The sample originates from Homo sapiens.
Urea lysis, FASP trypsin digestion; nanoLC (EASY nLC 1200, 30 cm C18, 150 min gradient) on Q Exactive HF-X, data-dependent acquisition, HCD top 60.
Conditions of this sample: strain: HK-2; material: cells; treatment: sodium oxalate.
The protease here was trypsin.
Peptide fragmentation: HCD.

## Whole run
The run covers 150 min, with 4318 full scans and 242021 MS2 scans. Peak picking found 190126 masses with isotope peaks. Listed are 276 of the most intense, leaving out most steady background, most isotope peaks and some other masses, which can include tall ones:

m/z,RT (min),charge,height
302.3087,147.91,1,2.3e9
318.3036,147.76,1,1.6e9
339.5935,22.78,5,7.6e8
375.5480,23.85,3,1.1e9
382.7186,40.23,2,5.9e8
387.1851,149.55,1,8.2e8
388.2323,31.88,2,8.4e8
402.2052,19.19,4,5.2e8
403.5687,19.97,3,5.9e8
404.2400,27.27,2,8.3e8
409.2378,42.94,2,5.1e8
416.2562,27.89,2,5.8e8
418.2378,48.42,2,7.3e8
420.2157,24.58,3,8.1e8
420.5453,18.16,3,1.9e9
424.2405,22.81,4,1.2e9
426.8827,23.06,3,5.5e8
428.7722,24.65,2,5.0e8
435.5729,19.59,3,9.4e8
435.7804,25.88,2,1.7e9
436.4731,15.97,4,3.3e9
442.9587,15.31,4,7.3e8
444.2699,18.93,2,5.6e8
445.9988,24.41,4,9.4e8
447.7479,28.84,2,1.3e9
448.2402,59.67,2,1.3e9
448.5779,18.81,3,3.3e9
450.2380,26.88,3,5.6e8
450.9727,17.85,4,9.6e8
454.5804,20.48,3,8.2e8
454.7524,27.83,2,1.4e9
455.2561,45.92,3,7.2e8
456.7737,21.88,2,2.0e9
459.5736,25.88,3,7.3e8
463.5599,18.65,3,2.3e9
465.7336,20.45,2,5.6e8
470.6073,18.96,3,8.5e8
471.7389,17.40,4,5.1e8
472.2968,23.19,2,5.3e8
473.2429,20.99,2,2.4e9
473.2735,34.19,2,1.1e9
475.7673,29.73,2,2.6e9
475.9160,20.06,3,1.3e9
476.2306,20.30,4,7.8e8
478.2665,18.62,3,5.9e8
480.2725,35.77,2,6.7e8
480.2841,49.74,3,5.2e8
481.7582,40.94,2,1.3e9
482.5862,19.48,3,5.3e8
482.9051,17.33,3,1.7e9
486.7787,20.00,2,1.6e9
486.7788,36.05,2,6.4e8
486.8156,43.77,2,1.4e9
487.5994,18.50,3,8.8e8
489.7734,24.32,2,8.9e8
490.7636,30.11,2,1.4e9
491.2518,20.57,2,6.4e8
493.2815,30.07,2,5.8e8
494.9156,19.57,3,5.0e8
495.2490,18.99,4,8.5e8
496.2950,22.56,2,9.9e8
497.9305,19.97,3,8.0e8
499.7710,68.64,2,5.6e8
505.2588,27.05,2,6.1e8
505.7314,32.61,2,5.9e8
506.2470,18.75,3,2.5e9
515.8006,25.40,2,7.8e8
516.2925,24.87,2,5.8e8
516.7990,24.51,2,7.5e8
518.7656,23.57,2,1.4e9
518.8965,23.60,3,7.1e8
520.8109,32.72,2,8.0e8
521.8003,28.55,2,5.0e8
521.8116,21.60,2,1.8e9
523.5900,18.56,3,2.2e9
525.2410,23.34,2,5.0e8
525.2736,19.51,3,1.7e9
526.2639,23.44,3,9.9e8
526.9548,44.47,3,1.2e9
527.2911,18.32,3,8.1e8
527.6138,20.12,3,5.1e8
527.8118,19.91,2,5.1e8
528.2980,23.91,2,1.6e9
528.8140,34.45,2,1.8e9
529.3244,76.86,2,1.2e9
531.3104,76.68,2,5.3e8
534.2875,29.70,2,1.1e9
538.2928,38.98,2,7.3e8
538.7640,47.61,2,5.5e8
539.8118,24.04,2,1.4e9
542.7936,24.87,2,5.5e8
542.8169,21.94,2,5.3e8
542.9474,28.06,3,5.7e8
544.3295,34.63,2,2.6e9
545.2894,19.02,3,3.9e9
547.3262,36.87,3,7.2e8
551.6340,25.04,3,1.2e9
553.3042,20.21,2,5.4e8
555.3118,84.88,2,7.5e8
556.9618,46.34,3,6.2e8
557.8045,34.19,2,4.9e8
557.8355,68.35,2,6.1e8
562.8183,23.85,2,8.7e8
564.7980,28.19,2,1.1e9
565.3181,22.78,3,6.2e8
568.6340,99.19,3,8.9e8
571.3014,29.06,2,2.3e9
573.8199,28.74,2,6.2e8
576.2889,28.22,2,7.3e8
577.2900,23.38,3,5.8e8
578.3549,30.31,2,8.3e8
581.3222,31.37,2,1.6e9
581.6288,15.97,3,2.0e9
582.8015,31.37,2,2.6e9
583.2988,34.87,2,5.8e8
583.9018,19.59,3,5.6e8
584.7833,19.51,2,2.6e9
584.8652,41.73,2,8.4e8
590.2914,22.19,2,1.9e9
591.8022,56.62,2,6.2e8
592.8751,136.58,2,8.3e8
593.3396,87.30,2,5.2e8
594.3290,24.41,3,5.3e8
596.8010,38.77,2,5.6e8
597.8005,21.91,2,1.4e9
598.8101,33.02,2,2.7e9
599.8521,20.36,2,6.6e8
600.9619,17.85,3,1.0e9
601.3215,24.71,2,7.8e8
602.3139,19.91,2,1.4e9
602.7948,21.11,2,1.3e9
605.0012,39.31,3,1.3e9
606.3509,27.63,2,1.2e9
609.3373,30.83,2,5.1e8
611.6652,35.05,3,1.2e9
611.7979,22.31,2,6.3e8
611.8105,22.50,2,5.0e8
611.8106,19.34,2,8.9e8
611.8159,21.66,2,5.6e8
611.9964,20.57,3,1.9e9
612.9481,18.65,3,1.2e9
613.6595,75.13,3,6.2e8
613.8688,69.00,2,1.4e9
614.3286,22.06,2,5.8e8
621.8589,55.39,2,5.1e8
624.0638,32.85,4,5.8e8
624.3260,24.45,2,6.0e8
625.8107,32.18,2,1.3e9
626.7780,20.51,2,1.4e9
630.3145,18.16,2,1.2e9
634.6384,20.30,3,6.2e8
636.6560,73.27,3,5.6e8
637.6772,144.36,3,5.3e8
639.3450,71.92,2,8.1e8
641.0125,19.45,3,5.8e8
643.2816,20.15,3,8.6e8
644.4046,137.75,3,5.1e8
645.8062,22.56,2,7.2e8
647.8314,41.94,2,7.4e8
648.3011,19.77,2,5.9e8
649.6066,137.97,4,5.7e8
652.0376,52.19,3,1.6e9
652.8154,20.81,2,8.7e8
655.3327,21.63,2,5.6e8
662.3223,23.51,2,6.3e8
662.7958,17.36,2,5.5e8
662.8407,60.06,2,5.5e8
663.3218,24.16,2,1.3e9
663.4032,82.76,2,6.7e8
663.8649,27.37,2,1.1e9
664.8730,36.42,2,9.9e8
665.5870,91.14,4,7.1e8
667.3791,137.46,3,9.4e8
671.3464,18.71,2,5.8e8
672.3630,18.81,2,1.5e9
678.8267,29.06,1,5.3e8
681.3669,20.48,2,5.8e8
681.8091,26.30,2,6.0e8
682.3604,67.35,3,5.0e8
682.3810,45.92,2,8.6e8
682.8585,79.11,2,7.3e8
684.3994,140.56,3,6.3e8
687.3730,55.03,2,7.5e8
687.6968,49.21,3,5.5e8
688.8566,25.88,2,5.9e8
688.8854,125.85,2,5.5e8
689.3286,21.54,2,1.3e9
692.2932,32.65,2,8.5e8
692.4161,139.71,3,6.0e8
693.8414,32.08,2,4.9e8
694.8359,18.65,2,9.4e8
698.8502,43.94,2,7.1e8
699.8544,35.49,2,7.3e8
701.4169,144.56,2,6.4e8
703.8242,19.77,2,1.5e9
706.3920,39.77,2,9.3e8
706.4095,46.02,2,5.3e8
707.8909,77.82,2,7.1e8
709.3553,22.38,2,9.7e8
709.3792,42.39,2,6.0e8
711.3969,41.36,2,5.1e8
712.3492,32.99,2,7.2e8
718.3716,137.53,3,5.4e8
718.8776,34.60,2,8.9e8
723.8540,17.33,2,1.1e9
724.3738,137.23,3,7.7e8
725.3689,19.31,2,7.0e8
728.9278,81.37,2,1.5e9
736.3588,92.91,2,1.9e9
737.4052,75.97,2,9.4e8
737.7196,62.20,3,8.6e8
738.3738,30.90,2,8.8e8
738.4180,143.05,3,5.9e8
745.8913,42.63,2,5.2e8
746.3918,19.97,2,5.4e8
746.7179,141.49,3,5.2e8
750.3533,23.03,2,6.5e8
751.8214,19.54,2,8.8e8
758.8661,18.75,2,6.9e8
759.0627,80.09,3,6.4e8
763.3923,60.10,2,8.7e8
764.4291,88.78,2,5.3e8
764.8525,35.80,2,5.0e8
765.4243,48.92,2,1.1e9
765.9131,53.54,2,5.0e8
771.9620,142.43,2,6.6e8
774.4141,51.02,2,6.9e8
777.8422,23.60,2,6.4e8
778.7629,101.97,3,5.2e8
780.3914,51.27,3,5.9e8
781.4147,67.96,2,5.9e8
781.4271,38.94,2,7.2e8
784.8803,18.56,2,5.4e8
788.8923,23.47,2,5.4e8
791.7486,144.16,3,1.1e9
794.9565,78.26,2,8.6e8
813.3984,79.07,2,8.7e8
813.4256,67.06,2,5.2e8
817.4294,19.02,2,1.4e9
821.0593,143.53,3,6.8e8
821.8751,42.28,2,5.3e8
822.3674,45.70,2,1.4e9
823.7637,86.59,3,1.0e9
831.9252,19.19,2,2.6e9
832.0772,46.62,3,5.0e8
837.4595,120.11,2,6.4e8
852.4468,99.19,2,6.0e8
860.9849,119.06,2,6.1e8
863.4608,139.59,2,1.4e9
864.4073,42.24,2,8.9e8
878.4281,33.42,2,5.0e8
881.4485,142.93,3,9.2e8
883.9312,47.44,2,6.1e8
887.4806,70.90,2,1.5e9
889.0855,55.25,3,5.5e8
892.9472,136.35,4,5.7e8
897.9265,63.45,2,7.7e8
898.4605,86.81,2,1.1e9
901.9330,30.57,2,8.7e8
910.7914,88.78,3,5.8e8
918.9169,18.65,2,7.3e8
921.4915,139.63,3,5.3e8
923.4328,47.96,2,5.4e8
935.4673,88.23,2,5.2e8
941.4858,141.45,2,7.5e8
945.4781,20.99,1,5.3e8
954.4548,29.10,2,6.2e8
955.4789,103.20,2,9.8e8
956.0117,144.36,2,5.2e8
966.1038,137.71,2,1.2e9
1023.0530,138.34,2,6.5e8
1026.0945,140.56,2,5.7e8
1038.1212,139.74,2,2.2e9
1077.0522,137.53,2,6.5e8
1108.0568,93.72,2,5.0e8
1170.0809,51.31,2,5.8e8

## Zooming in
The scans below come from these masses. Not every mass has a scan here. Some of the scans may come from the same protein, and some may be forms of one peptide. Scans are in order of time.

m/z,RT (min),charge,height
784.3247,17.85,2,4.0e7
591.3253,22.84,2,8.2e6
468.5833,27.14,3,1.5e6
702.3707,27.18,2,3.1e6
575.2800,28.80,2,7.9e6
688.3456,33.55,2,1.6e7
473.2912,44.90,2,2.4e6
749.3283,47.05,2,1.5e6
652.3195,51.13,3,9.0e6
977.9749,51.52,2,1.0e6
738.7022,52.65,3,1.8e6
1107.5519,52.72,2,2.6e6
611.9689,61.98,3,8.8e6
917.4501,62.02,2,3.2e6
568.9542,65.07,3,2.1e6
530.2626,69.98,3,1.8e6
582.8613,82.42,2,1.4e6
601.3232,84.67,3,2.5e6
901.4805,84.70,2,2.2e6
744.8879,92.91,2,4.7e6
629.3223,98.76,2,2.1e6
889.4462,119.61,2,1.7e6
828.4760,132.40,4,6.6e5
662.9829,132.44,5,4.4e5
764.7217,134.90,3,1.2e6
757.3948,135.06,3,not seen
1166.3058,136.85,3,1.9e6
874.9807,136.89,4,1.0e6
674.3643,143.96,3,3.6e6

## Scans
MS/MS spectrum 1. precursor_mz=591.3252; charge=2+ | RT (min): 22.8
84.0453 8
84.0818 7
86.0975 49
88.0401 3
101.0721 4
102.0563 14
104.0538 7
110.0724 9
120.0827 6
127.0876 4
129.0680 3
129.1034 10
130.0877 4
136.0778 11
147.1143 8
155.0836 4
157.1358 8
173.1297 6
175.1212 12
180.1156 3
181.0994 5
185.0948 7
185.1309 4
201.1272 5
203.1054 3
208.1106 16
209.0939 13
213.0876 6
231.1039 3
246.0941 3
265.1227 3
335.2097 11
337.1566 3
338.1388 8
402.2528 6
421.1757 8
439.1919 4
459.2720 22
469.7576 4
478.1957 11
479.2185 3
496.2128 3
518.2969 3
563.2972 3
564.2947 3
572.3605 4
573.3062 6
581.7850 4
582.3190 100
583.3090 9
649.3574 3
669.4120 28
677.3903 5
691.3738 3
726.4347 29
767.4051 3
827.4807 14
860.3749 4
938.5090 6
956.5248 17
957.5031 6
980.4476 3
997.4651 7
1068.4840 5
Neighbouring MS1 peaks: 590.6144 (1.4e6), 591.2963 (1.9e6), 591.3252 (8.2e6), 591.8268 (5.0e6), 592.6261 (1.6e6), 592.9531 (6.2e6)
Potential peptides:
  QPETGPLGGGIR (99%)
From: Plexin-B2 (PLXNB2, O15031)
Fragment assignments: y1 at 175.1212, y4 at 402.2528, y5 at 459.2720, y6 at 572.3605, y7 at 669.4120, y7^2+ at 335.2097, y8 at 726.4347, y9 at 827.4807, y10 at 956.5248, y10-H2O at 938.5090, y10-H2O^2+ at 469.7576, b2-H2O at 208.1106, b2-NH3 at 209.0939, b3-H2O at 337.1566, b3-NH3 at 338.1388, b4-NH3 at 439.1919, b5-NH3 at 496.2128, a1 at 101.0721, precursor-H2O^2+ at 582.3190, internal GP-CO at 127.0876, internal GP at 155.0836, Imm-E-H2O at 84.0453, Imm-L/I at 86.0975, Imm-E at 102.0563

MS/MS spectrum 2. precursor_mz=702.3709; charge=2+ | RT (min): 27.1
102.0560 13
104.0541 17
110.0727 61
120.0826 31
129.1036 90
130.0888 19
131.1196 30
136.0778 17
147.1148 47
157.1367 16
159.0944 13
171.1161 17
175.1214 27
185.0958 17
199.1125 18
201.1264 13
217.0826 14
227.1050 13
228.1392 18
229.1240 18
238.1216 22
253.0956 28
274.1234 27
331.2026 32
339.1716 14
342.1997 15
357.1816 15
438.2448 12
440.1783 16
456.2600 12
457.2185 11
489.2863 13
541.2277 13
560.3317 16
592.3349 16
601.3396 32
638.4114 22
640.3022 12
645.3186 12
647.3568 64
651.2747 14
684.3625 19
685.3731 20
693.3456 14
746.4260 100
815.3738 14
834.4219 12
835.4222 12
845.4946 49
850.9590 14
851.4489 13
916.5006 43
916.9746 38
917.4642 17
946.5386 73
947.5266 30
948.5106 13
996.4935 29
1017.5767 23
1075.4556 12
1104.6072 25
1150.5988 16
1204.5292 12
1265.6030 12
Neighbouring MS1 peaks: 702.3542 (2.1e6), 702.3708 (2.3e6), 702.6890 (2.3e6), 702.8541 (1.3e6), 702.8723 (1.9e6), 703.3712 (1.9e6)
Potential peptides:
  DSPSATVVSAVQSR (99%)
From: Keratin, type II cytoskeletal 80 (KRT80, Q6KB66) (or a close relative), a common contaminant
Fragment assignments: y1 at 175.1214, y4 at 489.2863, y6 at 647.3568, y7 at 746.4260, y8 at 845.4946, y9 at 946.5386, y10 at 1017.5767, y11 at 1104.6072, y12^2+ at 601.3396, y12-H2O^2+ at 592.3349, b5-H2O at 440.1783, b6-H2O at 541.2277, b7-H2O at 640.3022, internal PSAT at 357.1816

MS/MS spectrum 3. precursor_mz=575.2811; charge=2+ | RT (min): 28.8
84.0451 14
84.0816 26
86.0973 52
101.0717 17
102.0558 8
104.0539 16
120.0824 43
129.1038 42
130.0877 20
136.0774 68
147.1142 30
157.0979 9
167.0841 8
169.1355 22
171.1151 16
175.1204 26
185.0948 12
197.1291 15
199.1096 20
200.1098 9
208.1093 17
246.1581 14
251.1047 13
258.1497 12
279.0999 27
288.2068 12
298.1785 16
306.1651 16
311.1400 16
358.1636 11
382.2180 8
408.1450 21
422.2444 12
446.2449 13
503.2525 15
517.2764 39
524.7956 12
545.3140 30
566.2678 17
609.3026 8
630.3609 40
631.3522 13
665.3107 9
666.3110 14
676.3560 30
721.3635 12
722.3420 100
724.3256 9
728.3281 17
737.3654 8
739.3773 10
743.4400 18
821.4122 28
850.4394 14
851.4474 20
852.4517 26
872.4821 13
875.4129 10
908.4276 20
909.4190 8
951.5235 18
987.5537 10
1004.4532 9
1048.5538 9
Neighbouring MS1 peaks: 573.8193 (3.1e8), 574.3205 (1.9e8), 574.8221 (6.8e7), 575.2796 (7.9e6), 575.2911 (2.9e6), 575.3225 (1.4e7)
Potential peptides:
  SGPSVGVMEMR (99%)
From: Nucleoporin NUP35 (NUP35, Q8NFH5)
Fragment assignments: y1 at 175.1204, y2 at 306.1651, y5 at 665.3107, y6 at 722.3420, y7 at 821.4122, y8 at 908.4276, y9^2+ at 503.2525, b4-H2O at 311.1400, precursor-H2O^2+ at 566.2678, Imm-E-H2O at 84.0451, Imm-E at 102.0558, Imm-M at 104.0539

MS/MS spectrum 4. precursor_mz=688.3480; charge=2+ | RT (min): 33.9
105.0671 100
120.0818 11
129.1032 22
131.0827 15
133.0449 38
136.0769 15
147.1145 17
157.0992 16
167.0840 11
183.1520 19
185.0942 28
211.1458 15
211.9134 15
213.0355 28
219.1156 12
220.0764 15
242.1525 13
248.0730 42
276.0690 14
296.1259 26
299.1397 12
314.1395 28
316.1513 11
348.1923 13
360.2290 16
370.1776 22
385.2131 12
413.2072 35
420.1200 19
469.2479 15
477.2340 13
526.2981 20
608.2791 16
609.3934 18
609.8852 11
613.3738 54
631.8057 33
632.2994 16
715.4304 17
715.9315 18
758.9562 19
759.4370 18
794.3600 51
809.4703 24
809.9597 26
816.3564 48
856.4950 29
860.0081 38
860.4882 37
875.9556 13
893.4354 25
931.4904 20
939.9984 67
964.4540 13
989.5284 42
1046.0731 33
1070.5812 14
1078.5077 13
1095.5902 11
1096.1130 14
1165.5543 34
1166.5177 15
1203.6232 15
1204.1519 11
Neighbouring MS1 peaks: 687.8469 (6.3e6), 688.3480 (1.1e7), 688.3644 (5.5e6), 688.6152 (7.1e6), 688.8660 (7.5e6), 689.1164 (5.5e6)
Potential peptides:
  LPSNAVWMENSK (99%)
From: Acyl-coenzyme A thioesterase 9, mitochondrial (ACOT9, Q9Y305)
Fragment assignments: y1 at 147.1145, y3 at 348.1923, y4 at 477.2340, y5 at 608.2791, y6 at 794.3600, y7 at 893.4354, y8 at 964.4540, y9 at 1078.5077, y10 at 1165.5543, y11^2+ at 631.8057, b2 at 211.1458, y1-H2O at 129.1032, a2 at 183.1520

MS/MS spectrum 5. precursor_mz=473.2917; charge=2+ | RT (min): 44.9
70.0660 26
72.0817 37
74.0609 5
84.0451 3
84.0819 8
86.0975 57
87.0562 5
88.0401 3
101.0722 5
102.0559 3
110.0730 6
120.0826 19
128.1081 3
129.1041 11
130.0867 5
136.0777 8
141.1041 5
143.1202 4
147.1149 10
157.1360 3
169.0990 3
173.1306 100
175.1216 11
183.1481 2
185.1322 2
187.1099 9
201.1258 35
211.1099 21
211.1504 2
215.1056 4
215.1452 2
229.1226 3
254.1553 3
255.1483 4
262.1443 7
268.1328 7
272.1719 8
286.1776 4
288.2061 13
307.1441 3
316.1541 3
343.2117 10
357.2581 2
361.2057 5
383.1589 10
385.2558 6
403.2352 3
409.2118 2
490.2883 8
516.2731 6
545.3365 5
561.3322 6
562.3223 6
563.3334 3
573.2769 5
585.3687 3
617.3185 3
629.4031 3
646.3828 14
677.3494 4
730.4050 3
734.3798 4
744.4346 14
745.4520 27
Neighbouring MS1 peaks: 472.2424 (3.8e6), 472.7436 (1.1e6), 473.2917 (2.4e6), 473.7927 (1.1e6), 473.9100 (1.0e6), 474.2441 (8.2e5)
Potential peptides:
  SIVTALVDK (99%)
From: Acyl-coenzyme A thioesterase 9, mitochondrial (ACOT9, Q9Y305)
Fragment assignments: y1 at 147.1149, y2 at 262.1443, y3 at 361.2057, y5 at 545.3365, y6 at 646.3828, y7 at 745.4520, b2 at 201.1258, b6 at 585.3687, y1-H2O at 129.1041, y1-NH3 at 130.0867, a2 at 173.1306, internal AL-CO at 157.1360, internal AL at 185.1322, internal VD-CO at 187.1099, internal VD at 215.1056, internal TAL at 286.1776, Imm-V at 72.0817, Imm-T at 74.0609, Imm-K-NH3 at 84.0819, Imm-L/I at 86.0975, Imm-D at 88.0401

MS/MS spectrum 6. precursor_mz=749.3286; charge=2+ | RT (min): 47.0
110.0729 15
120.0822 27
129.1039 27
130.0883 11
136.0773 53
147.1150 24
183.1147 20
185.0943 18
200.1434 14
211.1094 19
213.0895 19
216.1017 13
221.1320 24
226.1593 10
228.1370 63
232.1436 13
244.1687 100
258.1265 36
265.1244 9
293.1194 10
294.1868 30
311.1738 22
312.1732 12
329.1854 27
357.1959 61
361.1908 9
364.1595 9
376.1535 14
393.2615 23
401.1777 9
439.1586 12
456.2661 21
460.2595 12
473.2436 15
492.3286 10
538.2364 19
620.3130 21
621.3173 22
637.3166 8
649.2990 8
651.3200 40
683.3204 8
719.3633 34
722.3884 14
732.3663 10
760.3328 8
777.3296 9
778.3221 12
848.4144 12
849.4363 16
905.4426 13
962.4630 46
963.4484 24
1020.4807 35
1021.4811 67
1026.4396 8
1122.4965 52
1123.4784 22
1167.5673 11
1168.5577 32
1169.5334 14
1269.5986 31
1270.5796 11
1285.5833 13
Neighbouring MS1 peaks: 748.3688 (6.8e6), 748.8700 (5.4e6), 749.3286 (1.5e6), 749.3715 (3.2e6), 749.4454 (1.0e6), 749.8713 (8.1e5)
Potential peptides:
  DPYC[+57.0215]GWC[+57.0215]VVEGR (99%)
From: Plexin-B2 (PLXNB2, O15031)
Fragment assignments: y2 at 232.1436, y3 at 361.1908, y4 at 460.2595, y6 at 719.3633, y7 at 905.4426, y8 at 962.4630, y9 at 1122.4965, b2 at 213.0895, b3 at 376.1535, a2 at 185.0943, Imm-Y at 136.0773

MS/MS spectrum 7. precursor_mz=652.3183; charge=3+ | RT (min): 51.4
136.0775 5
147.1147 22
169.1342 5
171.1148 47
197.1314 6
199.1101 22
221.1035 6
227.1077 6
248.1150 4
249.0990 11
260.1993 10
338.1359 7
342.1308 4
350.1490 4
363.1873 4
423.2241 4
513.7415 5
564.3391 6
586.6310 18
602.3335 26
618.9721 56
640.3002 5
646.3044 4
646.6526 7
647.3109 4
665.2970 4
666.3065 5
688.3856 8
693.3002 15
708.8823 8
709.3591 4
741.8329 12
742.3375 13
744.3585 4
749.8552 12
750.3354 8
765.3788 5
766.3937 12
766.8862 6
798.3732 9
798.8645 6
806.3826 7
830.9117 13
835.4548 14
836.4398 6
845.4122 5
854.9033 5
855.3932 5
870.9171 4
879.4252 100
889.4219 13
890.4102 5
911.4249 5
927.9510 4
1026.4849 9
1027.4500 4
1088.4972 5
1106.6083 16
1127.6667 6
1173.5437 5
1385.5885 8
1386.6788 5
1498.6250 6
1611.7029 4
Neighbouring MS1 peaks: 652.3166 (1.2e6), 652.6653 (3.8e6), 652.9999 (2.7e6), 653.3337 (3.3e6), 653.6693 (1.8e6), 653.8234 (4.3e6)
Potential peptides:
  QHTTTNVFHFTFMSEK (99%)
From: Acyl-coenzyme A thioesterase 9, mitochondrial (ACOT9, Q9Y305)
Fragment assignments: y1 at 147.1147, y3 at 363.1873, y6 at 742.3375, y7 at 889.4219, y8 at 1026.4849, y8^2+ at 513.7415, y9 at 1173.5437, y11 at 1386.6788, y12^2+ at 744.3585, y14^2+ at 845.4122, b2-H2O at 248.1150, b2-NH3 at 249.0990, b3-NH3 at 350.1490, b6-H2O at 665.2970, b8-H2O at 911.4249, precursor-H2O^3+ at 646.3044

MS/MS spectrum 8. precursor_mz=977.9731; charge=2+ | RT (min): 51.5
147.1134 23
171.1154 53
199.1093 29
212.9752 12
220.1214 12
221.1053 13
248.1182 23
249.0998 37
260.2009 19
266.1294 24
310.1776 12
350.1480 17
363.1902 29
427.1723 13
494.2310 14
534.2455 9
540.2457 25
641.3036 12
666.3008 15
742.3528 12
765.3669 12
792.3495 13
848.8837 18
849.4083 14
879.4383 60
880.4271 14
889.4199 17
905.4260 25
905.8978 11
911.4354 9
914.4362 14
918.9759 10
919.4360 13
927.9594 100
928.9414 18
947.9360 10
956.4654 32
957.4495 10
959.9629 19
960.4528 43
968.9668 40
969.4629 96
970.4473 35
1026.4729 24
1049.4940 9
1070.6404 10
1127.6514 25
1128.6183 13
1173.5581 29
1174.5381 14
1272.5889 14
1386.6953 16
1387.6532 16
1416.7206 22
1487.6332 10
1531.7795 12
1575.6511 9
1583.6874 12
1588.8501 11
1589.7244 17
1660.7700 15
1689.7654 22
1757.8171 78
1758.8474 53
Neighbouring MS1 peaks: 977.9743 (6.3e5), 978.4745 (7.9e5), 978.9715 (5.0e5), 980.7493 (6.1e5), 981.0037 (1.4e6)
Same neutral mass as scan 7, at another charge and at about the same time. Recurring here: scan 7's y1, y3, y6, y7, y8 and y9.
Potential peptides:
  QHTTTNVFHFTFMSEK (99%)
From: Acyl-coenzyme A thioesterase 9, mitochondrial (ACOT9, Q9Y305)
Fragment assignments: y1 at 147.1134, y3 at 363.1902, y4 at 494.2310, y5 at 641.3036, y6 at 742.3528, y7 at 889.4199, y8 at 1026.4729, y9 at 1173.5581, y10 at 1272.5889, y14 at 1689.7654, b2 at 266.1294, y15-NH3^2+ at 905.4260, b2-H2O at 248.1182, b2-NH3 at 249.0998, b3-NH3 at 350.1480, b6-NH3 at 666.3008, b7-NH3 at 765.3669, b8-H2O at 911.4354, b9-NH3 at 1049.4940, precursor-H2O^2+ at 968.9668, precursor-NH3^2+ at 969.4629

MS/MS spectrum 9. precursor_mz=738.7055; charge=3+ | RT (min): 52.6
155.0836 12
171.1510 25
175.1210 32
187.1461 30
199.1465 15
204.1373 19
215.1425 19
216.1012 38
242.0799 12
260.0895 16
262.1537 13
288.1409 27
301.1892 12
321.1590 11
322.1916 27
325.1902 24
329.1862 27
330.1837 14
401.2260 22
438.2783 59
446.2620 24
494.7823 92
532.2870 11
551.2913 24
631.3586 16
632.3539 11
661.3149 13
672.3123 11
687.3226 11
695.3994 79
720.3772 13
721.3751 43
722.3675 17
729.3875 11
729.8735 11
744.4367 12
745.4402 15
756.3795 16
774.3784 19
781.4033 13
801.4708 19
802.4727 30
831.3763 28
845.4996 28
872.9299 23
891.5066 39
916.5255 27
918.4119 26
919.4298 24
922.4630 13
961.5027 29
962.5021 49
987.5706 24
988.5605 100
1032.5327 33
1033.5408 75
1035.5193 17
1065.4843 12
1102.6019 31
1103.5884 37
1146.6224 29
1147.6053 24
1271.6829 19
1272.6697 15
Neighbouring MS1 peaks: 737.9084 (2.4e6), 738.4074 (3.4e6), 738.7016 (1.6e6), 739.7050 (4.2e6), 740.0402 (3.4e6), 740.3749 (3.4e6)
Potential peptides:
  TLTETDLYC[+57.0215]EPPEVQPPPK (90%)
From: Plexin-B2 (PLXNB2, O15031)
Fragment assignments: y4 at 438.2783, y8 at 891.5066, y8^2+ at 446.2620, y9 at 988.5605, y9^2+ at 494.7823, b2 at 215.1425, b6 at 661.3149, a2 at 187.1461, internal VQP at 325.1902, internal PPEVQ at 551.2913

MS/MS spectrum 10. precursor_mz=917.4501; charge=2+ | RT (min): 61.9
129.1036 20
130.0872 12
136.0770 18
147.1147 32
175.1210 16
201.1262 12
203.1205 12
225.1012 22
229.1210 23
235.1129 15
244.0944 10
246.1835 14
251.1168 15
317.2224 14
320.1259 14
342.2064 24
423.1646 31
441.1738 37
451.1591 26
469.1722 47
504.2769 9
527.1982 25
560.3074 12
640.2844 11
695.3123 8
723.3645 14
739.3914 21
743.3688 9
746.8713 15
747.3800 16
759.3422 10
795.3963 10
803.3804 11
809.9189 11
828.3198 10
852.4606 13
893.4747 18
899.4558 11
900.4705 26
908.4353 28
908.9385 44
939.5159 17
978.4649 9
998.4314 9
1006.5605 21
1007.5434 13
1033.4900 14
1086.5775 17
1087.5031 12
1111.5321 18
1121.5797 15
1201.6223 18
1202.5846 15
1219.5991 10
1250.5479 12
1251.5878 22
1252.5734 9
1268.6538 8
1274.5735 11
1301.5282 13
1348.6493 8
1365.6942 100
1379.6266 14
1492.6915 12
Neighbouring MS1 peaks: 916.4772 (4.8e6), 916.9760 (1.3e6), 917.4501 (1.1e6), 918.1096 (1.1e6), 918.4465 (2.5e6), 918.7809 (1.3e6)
Potential peptides:
  EDSHPFDLGLYNEAVK (99%)
From: Replication protein A 14 kDa subunit (RPA3, P35244)
Fragment assignments: y1 at 147.1147, y2 at 246.1835, y3 at 317.2224, y5 at 560.3074, y6 at 723.3645, y8 at 893.4747, y9 at 1006.5605, y10 at 1121.5797, y11 at 1268.6538, y12 at 1365.6942, y14^2+ at 795.3963, b4 at 469.1722, b7 at 828.3198, b9 at 998.4314, b11 at 1274.5735, b13^2+ at 759.3422, y1-H2O at 129.1036, y1-NH3 at 130.0872, y13-NH3^2+ at 743.3688, b4-H2O at 451.1591, a4 at 441.1738, precursor-H2O^2+ at 908.4353, precursor-NH3^2+ at 908.9385, internal DL-CO at 201.1262, internal SH at 225.1012, internal DL at 229.1210, internal NE at 244.0944, Imm-Y at 136.0770

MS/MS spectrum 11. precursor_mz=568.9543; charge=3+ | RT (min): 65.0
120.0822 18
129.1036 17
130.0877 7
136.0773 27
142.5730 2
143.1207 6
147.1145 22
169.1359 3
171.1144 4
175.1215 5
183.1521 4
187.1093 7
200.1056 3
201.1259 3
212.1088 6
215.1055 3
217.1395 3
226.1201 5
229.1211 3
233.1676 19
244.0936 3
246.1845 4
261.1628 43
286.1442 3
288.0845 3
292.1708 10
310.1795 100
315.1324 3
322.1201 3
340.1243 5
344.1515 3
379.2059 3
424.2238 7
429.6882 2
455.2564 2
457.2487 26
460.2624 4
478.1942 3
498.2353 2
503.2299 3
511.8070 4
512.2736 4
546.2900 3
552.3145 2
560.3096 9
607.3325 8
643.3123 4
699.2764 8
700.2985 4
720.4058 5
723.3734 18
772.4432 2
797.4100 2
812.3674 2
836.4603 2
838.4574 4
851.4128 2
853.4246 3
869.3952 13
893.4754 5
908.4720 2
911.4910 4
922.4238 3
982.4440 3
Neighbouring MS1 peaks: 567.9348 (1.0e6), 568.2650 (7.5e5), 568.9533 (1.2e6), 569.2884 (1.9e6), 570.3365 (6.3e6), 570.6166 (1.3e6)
Relative to scan 10, the neutral mass is about 129.04 Da lighter. Shared peaks include scan 10's y1, y2, y5, y6 and y8. Moved by the same mass: scan 10's b4 to 340.1243 (b3 here), b7 to 699.2764 (b6 here), b9 to 869.3952 (b8 here).
Potential peptides:
  DSHPFDLGLYNEAVK (99%)
From: Replication protein A 14 kDa subunit (RPA3, P35244)
Fragment assignments: y1 at 147.1145, y2 at 246.1845, y5 at 560.3096, y6 at 723.3734, y7 at 836.4603, y8 at 893.4754, b3 at 340.1243, b6 at 699.2764, b7 at 812.3674, b8 at 869.3952, y1-H2O at 129.1036, y1-NH3 at 130.0877, b3-H2O at 322.1201, internal DLG at 286.1442, internal NEA at 315.1324, Imm-F at 120.0822, Imm-Y at 136.0773

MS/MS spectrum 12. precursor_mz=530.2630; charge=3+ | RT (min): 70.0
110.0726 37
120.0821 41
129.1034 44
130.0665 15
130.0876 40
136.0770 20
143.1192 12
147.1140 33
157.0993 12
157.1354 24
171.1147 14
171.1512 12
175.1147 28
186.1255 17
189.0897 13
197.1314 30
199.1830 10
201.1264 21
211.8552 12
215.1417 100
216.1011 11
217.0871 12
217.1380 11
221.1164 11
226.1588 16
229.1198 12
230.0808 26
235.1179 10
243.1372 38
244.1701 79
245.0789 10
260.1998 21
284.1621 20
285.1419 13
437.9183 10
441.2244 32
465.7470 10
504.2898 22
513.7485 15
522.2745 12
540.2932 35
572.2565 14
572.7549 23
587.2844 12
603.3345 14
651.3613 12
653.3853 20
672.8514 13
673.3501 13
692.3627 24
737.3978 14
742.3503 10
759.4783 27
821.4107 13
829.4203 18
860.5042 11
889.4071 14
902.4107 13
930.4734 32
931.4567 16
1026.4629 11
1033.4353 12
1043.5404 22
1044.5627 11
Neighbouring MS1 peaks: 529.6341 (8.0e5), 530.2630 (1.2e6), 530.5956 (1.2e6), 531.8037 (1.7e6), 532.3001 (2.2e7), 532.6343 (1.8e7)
Compared with scan 8, this peptide measures about 366.16 Da lighter. Recurring here: scan 8's y1, y6, y7 and y8.
Potential peptides:
  TTNVFHFTFMSEK (65%)
  other (35%)
From: Acyl-coenzyme A thioesterase 9, mitochondrial (ACOT9, Q9Y305), if the peptide is right
Fragment assignments: y1 at 147.1140, y6 at 742.3503, y7 at 889.4071, y8 at 1026.4629, y8^2+ at 513.7485, y9^2+ at 587.2844, y1-H2O at 129.1034, y1-NH3 at 130.0876, y2-NH3^2+ at 130.0665, b7-H2O at 829.4203, b8-NH3 at 931.4567, Imm-H at 110.0726, Imm-F at 120.0821

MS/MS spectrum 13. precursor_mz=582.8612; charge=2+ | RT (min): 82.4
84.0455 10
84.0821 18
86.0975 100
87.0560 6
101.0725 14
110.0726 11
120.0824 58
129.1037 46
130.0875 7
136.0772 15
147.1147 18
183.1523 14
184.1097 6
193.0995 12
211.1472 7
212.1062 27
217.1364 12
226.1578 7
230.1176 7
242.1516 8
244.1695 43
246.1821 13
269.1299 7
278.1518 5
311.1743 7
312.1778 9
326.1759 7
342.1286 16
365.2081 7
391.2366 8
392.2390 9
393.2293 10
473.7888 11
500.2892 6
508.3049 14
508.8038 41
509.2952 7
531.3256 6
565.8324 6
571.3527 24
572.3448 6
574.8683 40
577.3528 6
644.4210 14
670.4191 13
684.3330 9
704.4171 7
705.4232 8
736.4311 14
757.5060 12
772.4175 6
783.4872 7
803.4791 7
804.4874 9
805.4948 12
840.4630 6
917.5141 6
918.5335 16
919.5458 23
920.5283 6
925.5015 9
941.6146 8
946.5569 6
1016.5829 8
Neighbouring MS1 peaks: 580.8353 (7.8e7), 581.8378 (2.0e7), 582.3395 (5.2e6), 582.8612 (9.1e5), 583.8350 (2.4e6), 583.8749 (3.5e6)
Potential peptides:
  NPGLLVPLDVK (99%)
From: Keratin, type II cytoskeletal 80 (KRT80, Q6KB66) (or a close relative), a common contaminant
Fragment assignments: y1 at 147.1147, y2 at 246.1821, y5 at 571.3527, y6 at 670.4191, y7 at 783.4872, b2 at 212.1062, b3 at 269.1299, b8 at 804.4874, b9 at 919.5458, y1-H2O at 129.1037, y1-NH3 at 130.0875, a1 at 87.0560, a2 at 184.1097, internal PLD at 326.1759, Imm-K-NH3 at 84.0821, Imm-L/I at 86.0975

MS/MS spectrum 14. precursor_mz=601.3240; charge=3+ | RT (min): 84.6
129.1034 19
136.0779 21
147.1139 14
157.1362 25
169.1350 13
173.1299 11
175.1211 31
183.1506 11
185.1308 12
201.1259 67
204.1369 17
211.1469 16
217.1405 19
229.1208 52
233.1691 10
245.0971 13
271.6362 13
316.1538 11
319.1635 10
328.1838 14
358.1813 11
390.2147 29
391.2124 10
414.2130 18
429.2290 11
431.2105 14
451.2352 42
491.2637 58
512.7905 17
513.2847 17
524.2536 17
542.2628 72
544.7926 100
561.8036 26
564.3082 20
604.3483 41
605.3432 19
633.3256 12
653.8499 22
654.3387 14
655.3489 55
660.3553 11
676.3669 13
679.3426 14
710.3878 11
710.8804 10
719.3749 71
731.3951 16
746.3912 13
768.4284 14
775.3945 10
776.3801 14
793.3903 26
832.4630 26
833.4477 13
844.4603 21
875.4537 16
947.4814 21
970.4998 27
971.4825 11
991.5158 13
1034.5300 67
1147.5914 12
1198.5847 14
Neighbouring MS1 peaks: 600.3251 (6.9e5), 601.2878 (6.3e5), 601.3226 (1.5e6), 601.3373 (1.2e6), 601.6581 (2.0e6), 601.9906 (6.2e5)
Potential peptides:
  PGSTAQILSDLDLTSQR (99%)
From: Plexin-B2 (PLXNB2, O15031)
Fragment assignments: y1 at 175.1211, y3 at 390.2147, y4 at 491.2637, y5 at 604.3483, y6 at 719.3749, y7 at 832.4630, y8 at 947.4814, y9 at 1034.5300, b6 at 542.2628, b7 at 655.3489, b8 at 768.4284, b10 at 970.4998, b6-H2O at 524.2536, internal LSD at 316.1538

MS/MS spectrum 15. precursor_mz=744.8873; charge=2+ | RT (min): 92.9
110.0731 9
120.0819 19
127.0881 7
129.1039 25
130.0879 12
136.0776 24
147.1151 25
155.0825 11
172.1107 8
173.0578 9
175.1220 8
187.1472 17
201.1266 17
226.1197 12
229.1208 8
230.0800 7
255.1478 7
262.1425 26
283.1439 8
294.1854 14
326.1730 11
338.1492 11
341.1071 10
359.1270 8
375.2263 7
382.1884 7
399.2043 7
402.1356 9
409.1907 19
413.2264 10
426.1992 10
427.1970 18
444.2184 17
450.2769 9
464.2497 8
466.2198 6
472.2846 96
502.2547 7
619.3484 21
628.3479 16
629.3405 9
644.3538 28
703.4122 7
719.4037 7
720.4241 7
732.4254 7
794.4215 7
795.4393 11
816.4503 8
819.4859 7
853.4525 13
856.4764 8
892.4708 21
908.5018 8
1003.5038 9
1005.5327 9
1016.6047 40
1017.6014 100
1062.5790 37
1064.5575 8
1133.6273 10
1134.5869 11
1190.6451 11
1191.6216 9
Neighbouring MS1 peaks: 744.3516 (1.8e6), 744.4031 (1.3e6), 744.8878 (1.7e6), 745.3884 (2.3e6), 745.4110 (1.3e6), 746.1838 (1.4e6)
Potential peptides:
  SGGPGAGLC[+57.0215]LFPLDK (99%)
From: Plexin-B2 (PLXNB2, O15031)
Fragment assignments: y1 at 147.1151, y2 at 262.1425, y3 at 375.2263, y4 at 472.2846, y5 at 619.3484, y6 at 732.4254, y7 at 892.4708, y8 at 1005.5327, y9 at 1062.5790, y10 at 1133.6273, y11 at 1190.6451, y12^2+ at 644.3538, b6 at 427.1970, y1-H2O at 129.1039, y1-NH3 at 130.0879, b5-H2O at 338.1492, b6-H2O at 409.1907, a6 at 399.2043, internal PGA at 226.1197, internal GPGA at 283.1439, internal PLD at 326.1730, Imm-F at 120.0819

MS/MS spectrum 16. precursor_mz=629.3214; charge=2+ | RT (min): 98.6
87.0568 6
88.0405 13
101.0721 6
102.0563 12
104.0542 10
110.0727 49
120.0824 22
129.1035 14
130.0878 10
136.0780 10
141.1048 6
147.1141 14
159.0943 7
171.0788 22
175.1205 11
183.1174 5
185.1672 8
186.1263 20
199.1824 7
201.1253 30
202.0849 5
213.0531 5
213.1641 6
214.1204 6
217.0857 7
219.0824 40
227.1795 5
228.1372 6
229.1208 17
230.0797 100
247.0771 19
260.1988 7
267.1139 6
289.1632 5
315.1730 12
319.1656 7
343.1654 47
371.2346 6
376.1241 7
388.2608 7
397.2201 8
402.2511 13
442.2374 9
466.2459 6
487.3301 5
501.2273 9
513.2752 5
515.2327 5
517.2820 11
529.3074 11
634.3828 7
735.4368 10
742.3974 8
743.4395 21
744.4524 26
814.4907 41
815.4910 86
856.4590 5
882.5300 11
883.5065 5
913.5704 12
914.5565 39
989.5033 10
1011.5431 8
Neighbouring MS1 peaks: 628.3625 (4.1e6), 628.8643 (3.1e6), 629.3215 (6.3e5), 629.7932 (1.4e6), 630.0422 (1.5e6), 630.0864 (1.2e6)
Potential peptides:
  DMEFTFVQLK (98%)
From: Keratin, type II cytoskeletal 80 (KRT80, Q6KB66) (or a close relative), a common contaminant
Fragment assignments: y1 at 147.1141, y2 at 260.1988, y3 at 388.2608, y4 at 487.3301, y5 at 634.3828, y6 at 735.4368, y7 at 882.5300, y8 at 1011.5431, b2 at 247.0771, b3 at 376.1241, y1-H2O at 129.1035, y1-NH3 at 130.0878, y3-NH3 at 371.2346, a1 at 88.0405, a2 at 219.0824, Imm-Q at 101.0721, Imm-E at 102.0563, Imm-M at 104.0542, Imm-F at 120.0824

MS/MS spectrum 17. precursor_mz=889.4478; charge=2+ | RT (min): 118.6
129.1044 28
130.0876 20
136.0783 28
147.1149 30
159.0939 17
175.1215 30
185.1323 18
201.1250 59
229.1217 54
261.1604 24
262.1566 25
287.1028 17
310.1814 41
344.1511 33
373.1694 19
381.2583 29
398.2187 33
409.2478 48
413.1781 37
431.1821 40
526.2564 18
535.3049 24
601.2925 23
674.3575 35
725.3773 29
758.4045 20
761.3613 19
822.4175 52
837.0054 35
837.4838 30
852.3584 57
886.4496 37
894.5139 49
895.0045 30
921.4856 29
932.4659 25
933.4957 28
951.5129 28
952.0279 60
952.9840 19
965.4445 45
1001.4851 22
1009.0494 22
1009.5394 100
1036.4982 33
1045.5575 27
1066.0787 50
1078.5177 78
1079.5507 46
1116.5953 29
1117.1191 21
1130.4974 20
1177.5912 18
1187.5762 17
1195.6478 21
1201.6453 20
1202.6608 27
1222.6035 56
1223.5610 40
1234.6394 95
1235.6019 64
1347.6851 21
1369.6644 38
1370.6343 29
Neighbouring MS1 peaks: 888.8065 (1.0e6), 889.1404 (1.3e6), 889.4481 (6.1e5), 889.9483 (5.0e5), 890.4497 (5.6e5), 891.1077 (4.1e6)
Potential peptides:
  DLDSLGVLIC[+57.0215]YMHNK (99%)
From: Acyl-coenzyme A thioesterase 9, mitochondrial (ACOT9, Q9Y305)
Fragment assignments: y1 at 147.1149, y2 at 261.1604, y3 at 398.2187, y6 at 852.3584, y7 at 965.4445, y8 at 1078.5177, y9 at 1177.5912, y10 at 1234.6394, y11 at 1347.6851, y11^2+ at 674.3575, b2 at 229.1217, b3 at 344.1511, b4 at 431.1821, b6 at 601.2925, y1-H2O at 129.1044, y1-NH3 at 130.0876, b4-H2O at 413.1781, b5-H2O at 526.2564, a2 at 201.1250, Imm-Y at 136.0783

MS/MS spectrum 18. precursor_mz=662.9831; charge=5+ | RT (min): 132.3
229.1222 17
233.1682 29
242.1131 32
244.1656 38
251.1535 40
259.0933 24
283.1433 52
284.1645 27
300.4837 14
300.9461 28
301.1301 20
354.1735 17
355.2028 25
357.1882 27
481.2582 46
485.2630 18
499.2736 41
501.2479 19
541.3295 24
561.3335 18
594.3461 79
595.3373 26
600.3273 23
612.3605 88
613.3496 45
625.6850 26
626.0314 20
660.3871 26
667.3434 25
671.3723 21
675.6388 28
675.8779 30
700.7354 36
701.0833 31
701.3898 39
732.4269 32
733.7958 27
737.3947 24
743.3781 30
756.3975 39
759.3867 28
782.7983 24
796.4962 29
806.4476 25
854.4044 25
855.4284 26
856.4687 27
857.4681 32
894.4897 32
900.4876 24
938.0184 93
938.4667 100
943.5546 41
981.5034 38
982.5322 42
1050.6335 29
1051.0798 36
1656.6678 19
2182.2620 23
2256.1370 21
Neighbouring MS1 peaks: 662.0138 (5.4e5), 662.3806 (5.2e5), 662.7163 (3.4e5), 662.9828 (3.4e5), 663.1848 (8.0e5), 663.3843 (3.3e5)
Potential peptides:
  HIFTIPGQAFVPKPEVDVGVVHFTPLIQPK (90%)
From: Dimethyladenosine transferase 1, mitochondrial (TFB1M, Q8WVM0)
Fragment assignments: y2 at 244.1656, y7 at 796.4962, y8 at 943.5546, y17^2+ at 938.0184, y17^3+ at 625.6850, y19^3+ at 700.7354, y22^3+ at 806.4476, y25^3+ at 900.4876, b2 at 251.1535, b4 at 499.2736, b5 at 612.3605, b6^2+ at 355.2028, b8 at 894.4897, y20-NH3 at 2182.2620, b4-H2O at 481.2582, b5-H2O at 594.3461, internal PGQAF at 501.2479

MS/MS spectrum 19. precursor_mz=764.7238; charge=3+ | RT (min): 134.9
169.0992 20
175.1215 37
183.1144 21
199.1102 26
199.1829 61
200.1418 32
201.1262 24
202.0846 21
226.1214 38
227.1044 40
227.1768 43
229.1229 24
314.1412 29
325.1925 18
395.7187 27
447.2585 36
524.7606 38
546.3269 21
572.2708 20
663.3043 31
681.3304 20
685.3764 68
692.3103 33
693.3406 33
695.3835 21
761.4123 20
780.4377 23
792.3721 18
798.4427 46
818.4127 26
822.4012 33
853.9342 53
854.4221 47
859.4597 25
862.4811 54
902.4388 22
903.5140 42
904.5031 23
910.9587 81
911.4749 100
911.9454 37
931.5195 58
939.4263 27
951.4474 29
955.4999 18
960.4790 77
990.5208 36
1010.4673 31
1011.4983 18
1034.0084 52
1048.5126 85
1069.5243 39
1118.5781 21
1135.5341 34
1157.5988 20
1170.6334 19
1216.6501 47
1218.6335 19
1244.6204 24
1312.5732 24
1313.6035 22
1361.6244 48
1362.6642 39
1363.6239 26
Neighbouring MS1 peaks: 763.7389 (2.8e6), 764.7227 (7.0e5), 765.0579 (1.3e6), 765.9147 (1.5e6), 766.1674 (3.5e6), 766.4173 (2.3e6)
Potential peptides: no peptide assigned

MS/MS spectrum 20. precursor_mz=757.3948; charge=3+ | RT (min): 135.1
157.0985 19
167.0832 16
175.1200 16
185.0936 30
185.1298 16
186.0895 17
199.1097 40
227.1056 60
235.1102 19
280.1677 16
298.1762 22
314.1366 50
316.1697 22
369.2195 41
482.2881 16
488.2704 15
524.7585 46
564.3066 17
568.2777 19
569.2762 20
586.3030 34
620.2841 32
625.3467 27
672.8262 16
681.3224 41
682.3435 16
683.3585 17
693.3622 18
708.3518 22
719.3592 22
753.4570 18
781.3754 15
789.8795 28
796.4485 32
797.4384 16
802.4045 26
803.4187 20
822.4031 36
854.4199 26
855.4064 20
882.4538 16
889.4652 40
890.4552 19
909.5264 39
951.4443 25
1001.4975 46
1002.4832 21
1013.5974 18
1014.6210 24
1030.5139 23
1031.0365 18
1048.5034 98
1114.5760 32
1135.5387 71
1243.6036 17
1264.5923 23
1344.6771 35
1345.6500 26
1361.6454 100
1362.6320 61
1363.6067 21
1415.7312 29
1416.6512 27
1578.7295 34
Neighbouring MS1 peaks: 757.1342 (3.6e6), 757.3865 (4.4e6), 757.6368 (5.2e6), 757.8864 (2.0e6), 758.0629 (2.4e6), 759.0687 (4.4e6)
Potential peptides:
  GPAFVNPLIPESPEEEELFR (99%)
From: Acyl-coenzyme A thioesterase 9, mitochondrial (ACOT9, Q9Y305)
Fragment assignments: y1 at 175.1200, y4 at 564.3066, y5 at 693.3622, y6 at 822.4031, y7 at 951.4443, y8 at 1048.5034, y8^2+ at 524.7585, y9 at 1135.5387, y9^2+ at 568.2777, y10 at 1264.5923, y11 at 1361.6454, y11^2+ at 681.3224, b6 at 586.3030, b7 at 683.3585, b8 at 796.4485, b9 at 909.5264, y8-H2O at 1030.5139, b6-NH3 at 569.2762, internal PES at 314.1366, internal PAF at 316.1697

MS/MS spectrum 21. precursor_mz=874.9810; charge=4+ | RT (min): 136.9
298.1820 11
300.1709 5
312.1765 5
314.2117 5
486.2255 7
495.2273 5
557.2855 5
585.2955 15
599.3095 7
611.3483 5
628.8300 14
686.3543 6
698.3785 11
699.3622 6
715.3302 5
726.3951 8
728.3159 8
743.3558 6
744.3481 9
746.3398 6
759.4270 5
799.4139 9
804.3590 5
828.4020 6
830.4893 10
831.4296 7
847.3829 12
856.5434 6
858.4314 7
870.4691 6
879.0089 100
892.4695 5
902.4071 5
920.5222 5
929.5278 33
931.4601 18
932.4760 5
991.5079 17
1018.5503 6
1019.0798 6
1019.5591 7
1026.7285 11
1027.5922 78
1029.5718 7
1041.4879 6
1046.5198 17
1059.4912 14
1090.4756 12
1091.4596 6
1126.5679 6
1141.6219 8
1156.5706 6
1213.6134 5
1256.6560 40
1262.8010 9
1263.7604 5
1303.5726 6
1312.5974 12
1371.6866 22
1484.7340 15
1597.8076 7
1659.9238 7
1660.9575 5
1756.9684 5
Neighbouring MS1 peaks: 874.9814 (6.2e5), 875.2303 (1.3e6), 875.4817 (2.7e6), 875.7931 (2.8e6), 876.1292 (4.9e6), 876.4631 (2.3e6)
Potential peptides:
  VEGEAVIC[+57.0215]NSPSSIPVTPPGQDHVAVTIQLLLR (90%)
From: Plexin-B2 (PLXNB2, O15031)
Fragment assignments: y11 at 1262.8010, y15^2+ at 830.4893, y16^2+ at 879.0089, y17^2+ at 929.5278, y19^2+ at 1027.5922, b5 at 486.2255, b6 at 585.2955, b7 at 698.3785, b10 at 1059.4912, b27^2+ at 1371.6866, y17-H2O^2+ at 920.5222, y19-NH3^2+ at 1019.0798, b10-H2O at 1041.4879, b13-H2O at 1312.5974, precursor-H2O^4+ at 870.4691, internal VTI at 314.2117, internal PPGQD at 495.2273

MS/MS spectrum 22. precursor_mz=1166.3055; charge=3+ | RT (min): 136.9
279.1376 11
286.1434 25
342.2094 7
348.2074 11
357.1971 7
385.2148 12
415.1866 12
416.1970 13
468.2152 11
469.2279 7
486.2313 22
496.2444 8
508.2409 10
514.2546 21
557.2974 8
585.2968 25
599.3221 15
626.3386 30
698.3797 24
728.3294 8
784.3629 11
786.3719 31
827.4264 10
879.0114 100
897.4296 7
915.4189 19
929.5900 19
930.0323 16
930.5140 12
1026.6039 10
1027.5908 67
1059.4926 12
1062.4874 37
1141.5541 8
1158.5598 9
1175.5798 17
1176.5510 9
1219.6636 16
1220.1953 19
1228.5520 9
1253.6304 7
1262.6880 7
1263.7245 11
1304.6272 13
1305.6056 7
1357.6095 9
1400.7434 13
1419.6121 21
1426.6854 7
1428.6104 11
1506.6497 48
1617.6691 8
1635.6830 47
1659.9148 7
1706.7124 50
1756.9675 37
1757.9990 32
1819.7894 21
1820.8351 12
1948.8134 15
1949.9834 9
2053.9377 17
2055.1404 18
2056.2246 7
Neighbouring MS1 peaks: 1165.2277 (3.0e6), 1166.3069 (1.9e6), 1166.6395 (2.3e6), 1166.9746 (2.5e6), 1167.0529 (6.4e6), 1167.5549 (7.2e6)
The same neutral mass as scan 21, at another charge and at about the same time. Shared peaks include that scan's b5, b6, b7, b10, y16^2+ and y19^2+.
Potential peptides:
  VEGEAVIC[+57.0215]NSPSSIPVTPPGQDHVAVTIQLLLR (60%)
  other (40%)
From: Plexin-B2 (PLXNB2, O15031), if the peptide is right
Fragment assignments: y16^2+ at 879.0114, y19^2+ at 1027.5908, b3 at 286.1434, b4 at 415.1866, b5 at 486.2313, b6 at 585.2968, b7 at 698.3797, b10 at 1059.4926, b5-H2O at 468.2152, b14-NH3 at 1426.6854, a6 at 557.2974, internal PSSI at 385.2148

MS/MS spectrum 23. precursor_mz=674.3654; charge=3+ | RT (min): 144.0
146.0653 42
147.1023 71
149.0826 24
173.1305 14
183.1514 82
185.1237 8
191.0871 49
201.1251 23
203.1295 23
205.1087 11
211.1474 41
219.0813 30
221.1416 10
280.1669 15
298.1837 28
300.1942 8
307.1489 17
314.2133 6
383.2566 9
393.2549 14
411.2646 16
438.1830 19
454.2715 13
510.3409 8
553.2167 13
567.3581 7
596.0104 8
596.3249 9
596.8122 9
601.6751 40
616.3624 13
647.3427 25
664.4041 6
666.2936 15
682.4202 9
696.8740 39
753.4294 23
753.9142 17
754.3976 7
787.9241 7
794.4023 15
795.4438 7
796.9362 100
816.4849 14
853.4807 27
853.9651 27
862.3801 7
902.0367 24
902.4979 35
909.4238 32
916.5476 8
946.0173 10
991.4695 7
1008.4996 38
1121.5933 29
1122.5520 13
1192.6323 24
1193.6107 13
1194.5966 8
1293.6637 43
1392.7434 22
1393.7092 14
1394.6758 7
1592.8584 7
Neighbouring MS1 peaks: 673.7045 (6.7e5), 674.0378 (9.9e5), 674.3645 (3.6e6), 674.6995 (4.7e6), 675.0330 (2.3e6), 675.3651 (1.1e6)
Potential peptides:
  MSPLSIVTALVDKIDMC[+57.0215]K (99%)
From: Acyl-coenzyme A thioesterase 9, mitochondrial (ACOT9, Q9Y305)
Fragment assignments: y2 at 307.1489, y3 at 438.1830, y4 at 553.2167, y5 at 666.2936, y6 at 794.4023, y7 at 909.4238, y8 at 1008.4996, y9 at 1121.5933, y10 at 1192.6323, y10^2+ at 596.8122, y11 at 1293.6637, y11^2+ at 647.3427, y12 at 1392.7434, y12^2+ at 696.8740, y13^2+ at 753.4294, y14 at 1592.8584, y14^2+ at 796.9362, y15^2+ at 853.4807, y16^3+ at 601.6751, b2 at 219.0813, y8-NH3 at 991.4695, y14-H2O^2+ at 787.9241, a2 at 191.0871, internal SIV at 300.1942, internal LSI at 314.2133, internal PLSI at 411.2646

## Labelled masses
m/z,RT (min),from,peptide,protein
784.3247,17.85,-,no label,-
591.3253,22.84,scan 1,QPETGPLGGGIR,PLXNB2
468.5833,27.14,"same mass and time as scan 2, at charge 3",DSPSATVVSAVQSR,"KRT80 (or a close relative), a contaminant"
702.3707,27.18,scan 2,DSPSATVVSAVQSR,"KRT80 (or a close relative), a contaminant"
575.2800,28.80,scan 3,SGPSVGVMEMR,NUP35
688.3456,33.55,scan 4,LPSNAVWMENSK,ACOT9
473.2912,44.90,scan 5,SIVTALVDK,ACOT9
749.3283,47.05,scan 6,DPYC[+57.0215]GWC[+57.0215]VVEGR,PLXNB2
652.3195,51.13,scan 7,QHTTTNVFHFTFMSEK,ACOT9
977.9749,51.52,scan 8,QHTTTNVFHFTFMSEK,ACOT9
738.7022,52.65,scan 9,TLTETDLYC[+57.0215]EPPEVQPPPK,PLXNB2
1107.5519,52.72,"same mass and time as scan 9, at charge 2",TLTETDLYC[+57.0215]EPPEVQPPPK,PLXNB2
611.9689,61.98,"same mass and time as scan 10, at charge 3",EDSHPFDLGLYNEAVK,RPA3
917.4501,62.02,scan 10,EDSHPFDLGLYNEAVK,RPA3
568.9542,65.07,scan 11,DSHPFDLGLYNEAVK,RPA3
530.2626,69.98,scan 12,TTNVFHFTFMSEK (uncertain),"ACOT9, if the peptide is right"
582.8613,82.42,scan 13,NPGLLVPLDVK,"KRT80 (or a close relative), a contaminant"
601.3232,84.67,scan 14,PGSTAQILSDLDLTSQR,PLXNB2
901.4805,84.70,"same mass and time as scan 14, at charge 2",PGSTAQILSDLDLTSQR,PLXNB2
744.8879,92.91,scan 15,SGGPGAGLC[+57.0215]LFPLDK,PLXNB2
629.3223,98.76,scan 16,DMEFTFVQLK,"KRT80 (or a close relative), a contaminant"
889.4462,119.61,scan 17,DLDSLGVLIC[+57.0215]YMHNK,ACOT9
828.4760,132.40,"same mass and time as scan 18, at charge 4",HIFTIPGQAFVPKPEVDVGVVHFTPLIQPK,TFB1M
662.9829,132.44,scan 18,HIFTIPGQAFVPKPEVDVGVVHFTPLIQPK,TFB1M
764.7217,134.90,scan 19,no label,-
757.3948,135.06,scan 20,GPAFVNPLIPESPEEEELFR,ACOT9
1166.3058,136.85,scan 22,VEGEAVIC[+57.0215]NSPSSIPVTPPGQDHVAVTIQLLLR (uncertain),"PLXNB2, if the peptide is right"
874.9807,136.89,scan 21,VEGEAVIC[+57.0215]NSPSSIPVTPPGQDHVAVTIQLLLR,PLXNB2
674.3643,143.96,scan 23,MSPLSIVTALVDKIDMC[+57.0215]K,ACOT9

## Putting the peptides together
- Scans 1, 6, 9, 14, 15 and 21: 6 peptides of Plexin-B2 (PLXNB2, O15031). These scans cover residues 304-318, 483-494, 567-599, 809-820, 1141-1159 and 1519-1535 of its 1838 residues. Scan 22 may belong here too.
- Scans 2, 13 and 16: 3 peptides of Keratin, type II cytoskeletal 80 (KRT80, Q6KB66), a common contaminant. These scans cover residues 61-71, 180-189 and 395-408 of its 452 residues.
- Scans 4, 5, 7, 8, 17, 20 and 23: 6 peptides of Acyl-coenzyme A thioesterase 9, mitochondrial (ACOT9, Q9Y305). These scans cover residues 119-133, 139-156, 212-231, 281-292 and 384-399 of its 439 residues. Scan 12 may belong here too.
- Scans 10 and 11: 2 peptides of Replication protein A 14 kDa subunit (RPA3, P35244). These scans cover residues 89-104 of its 121 residues.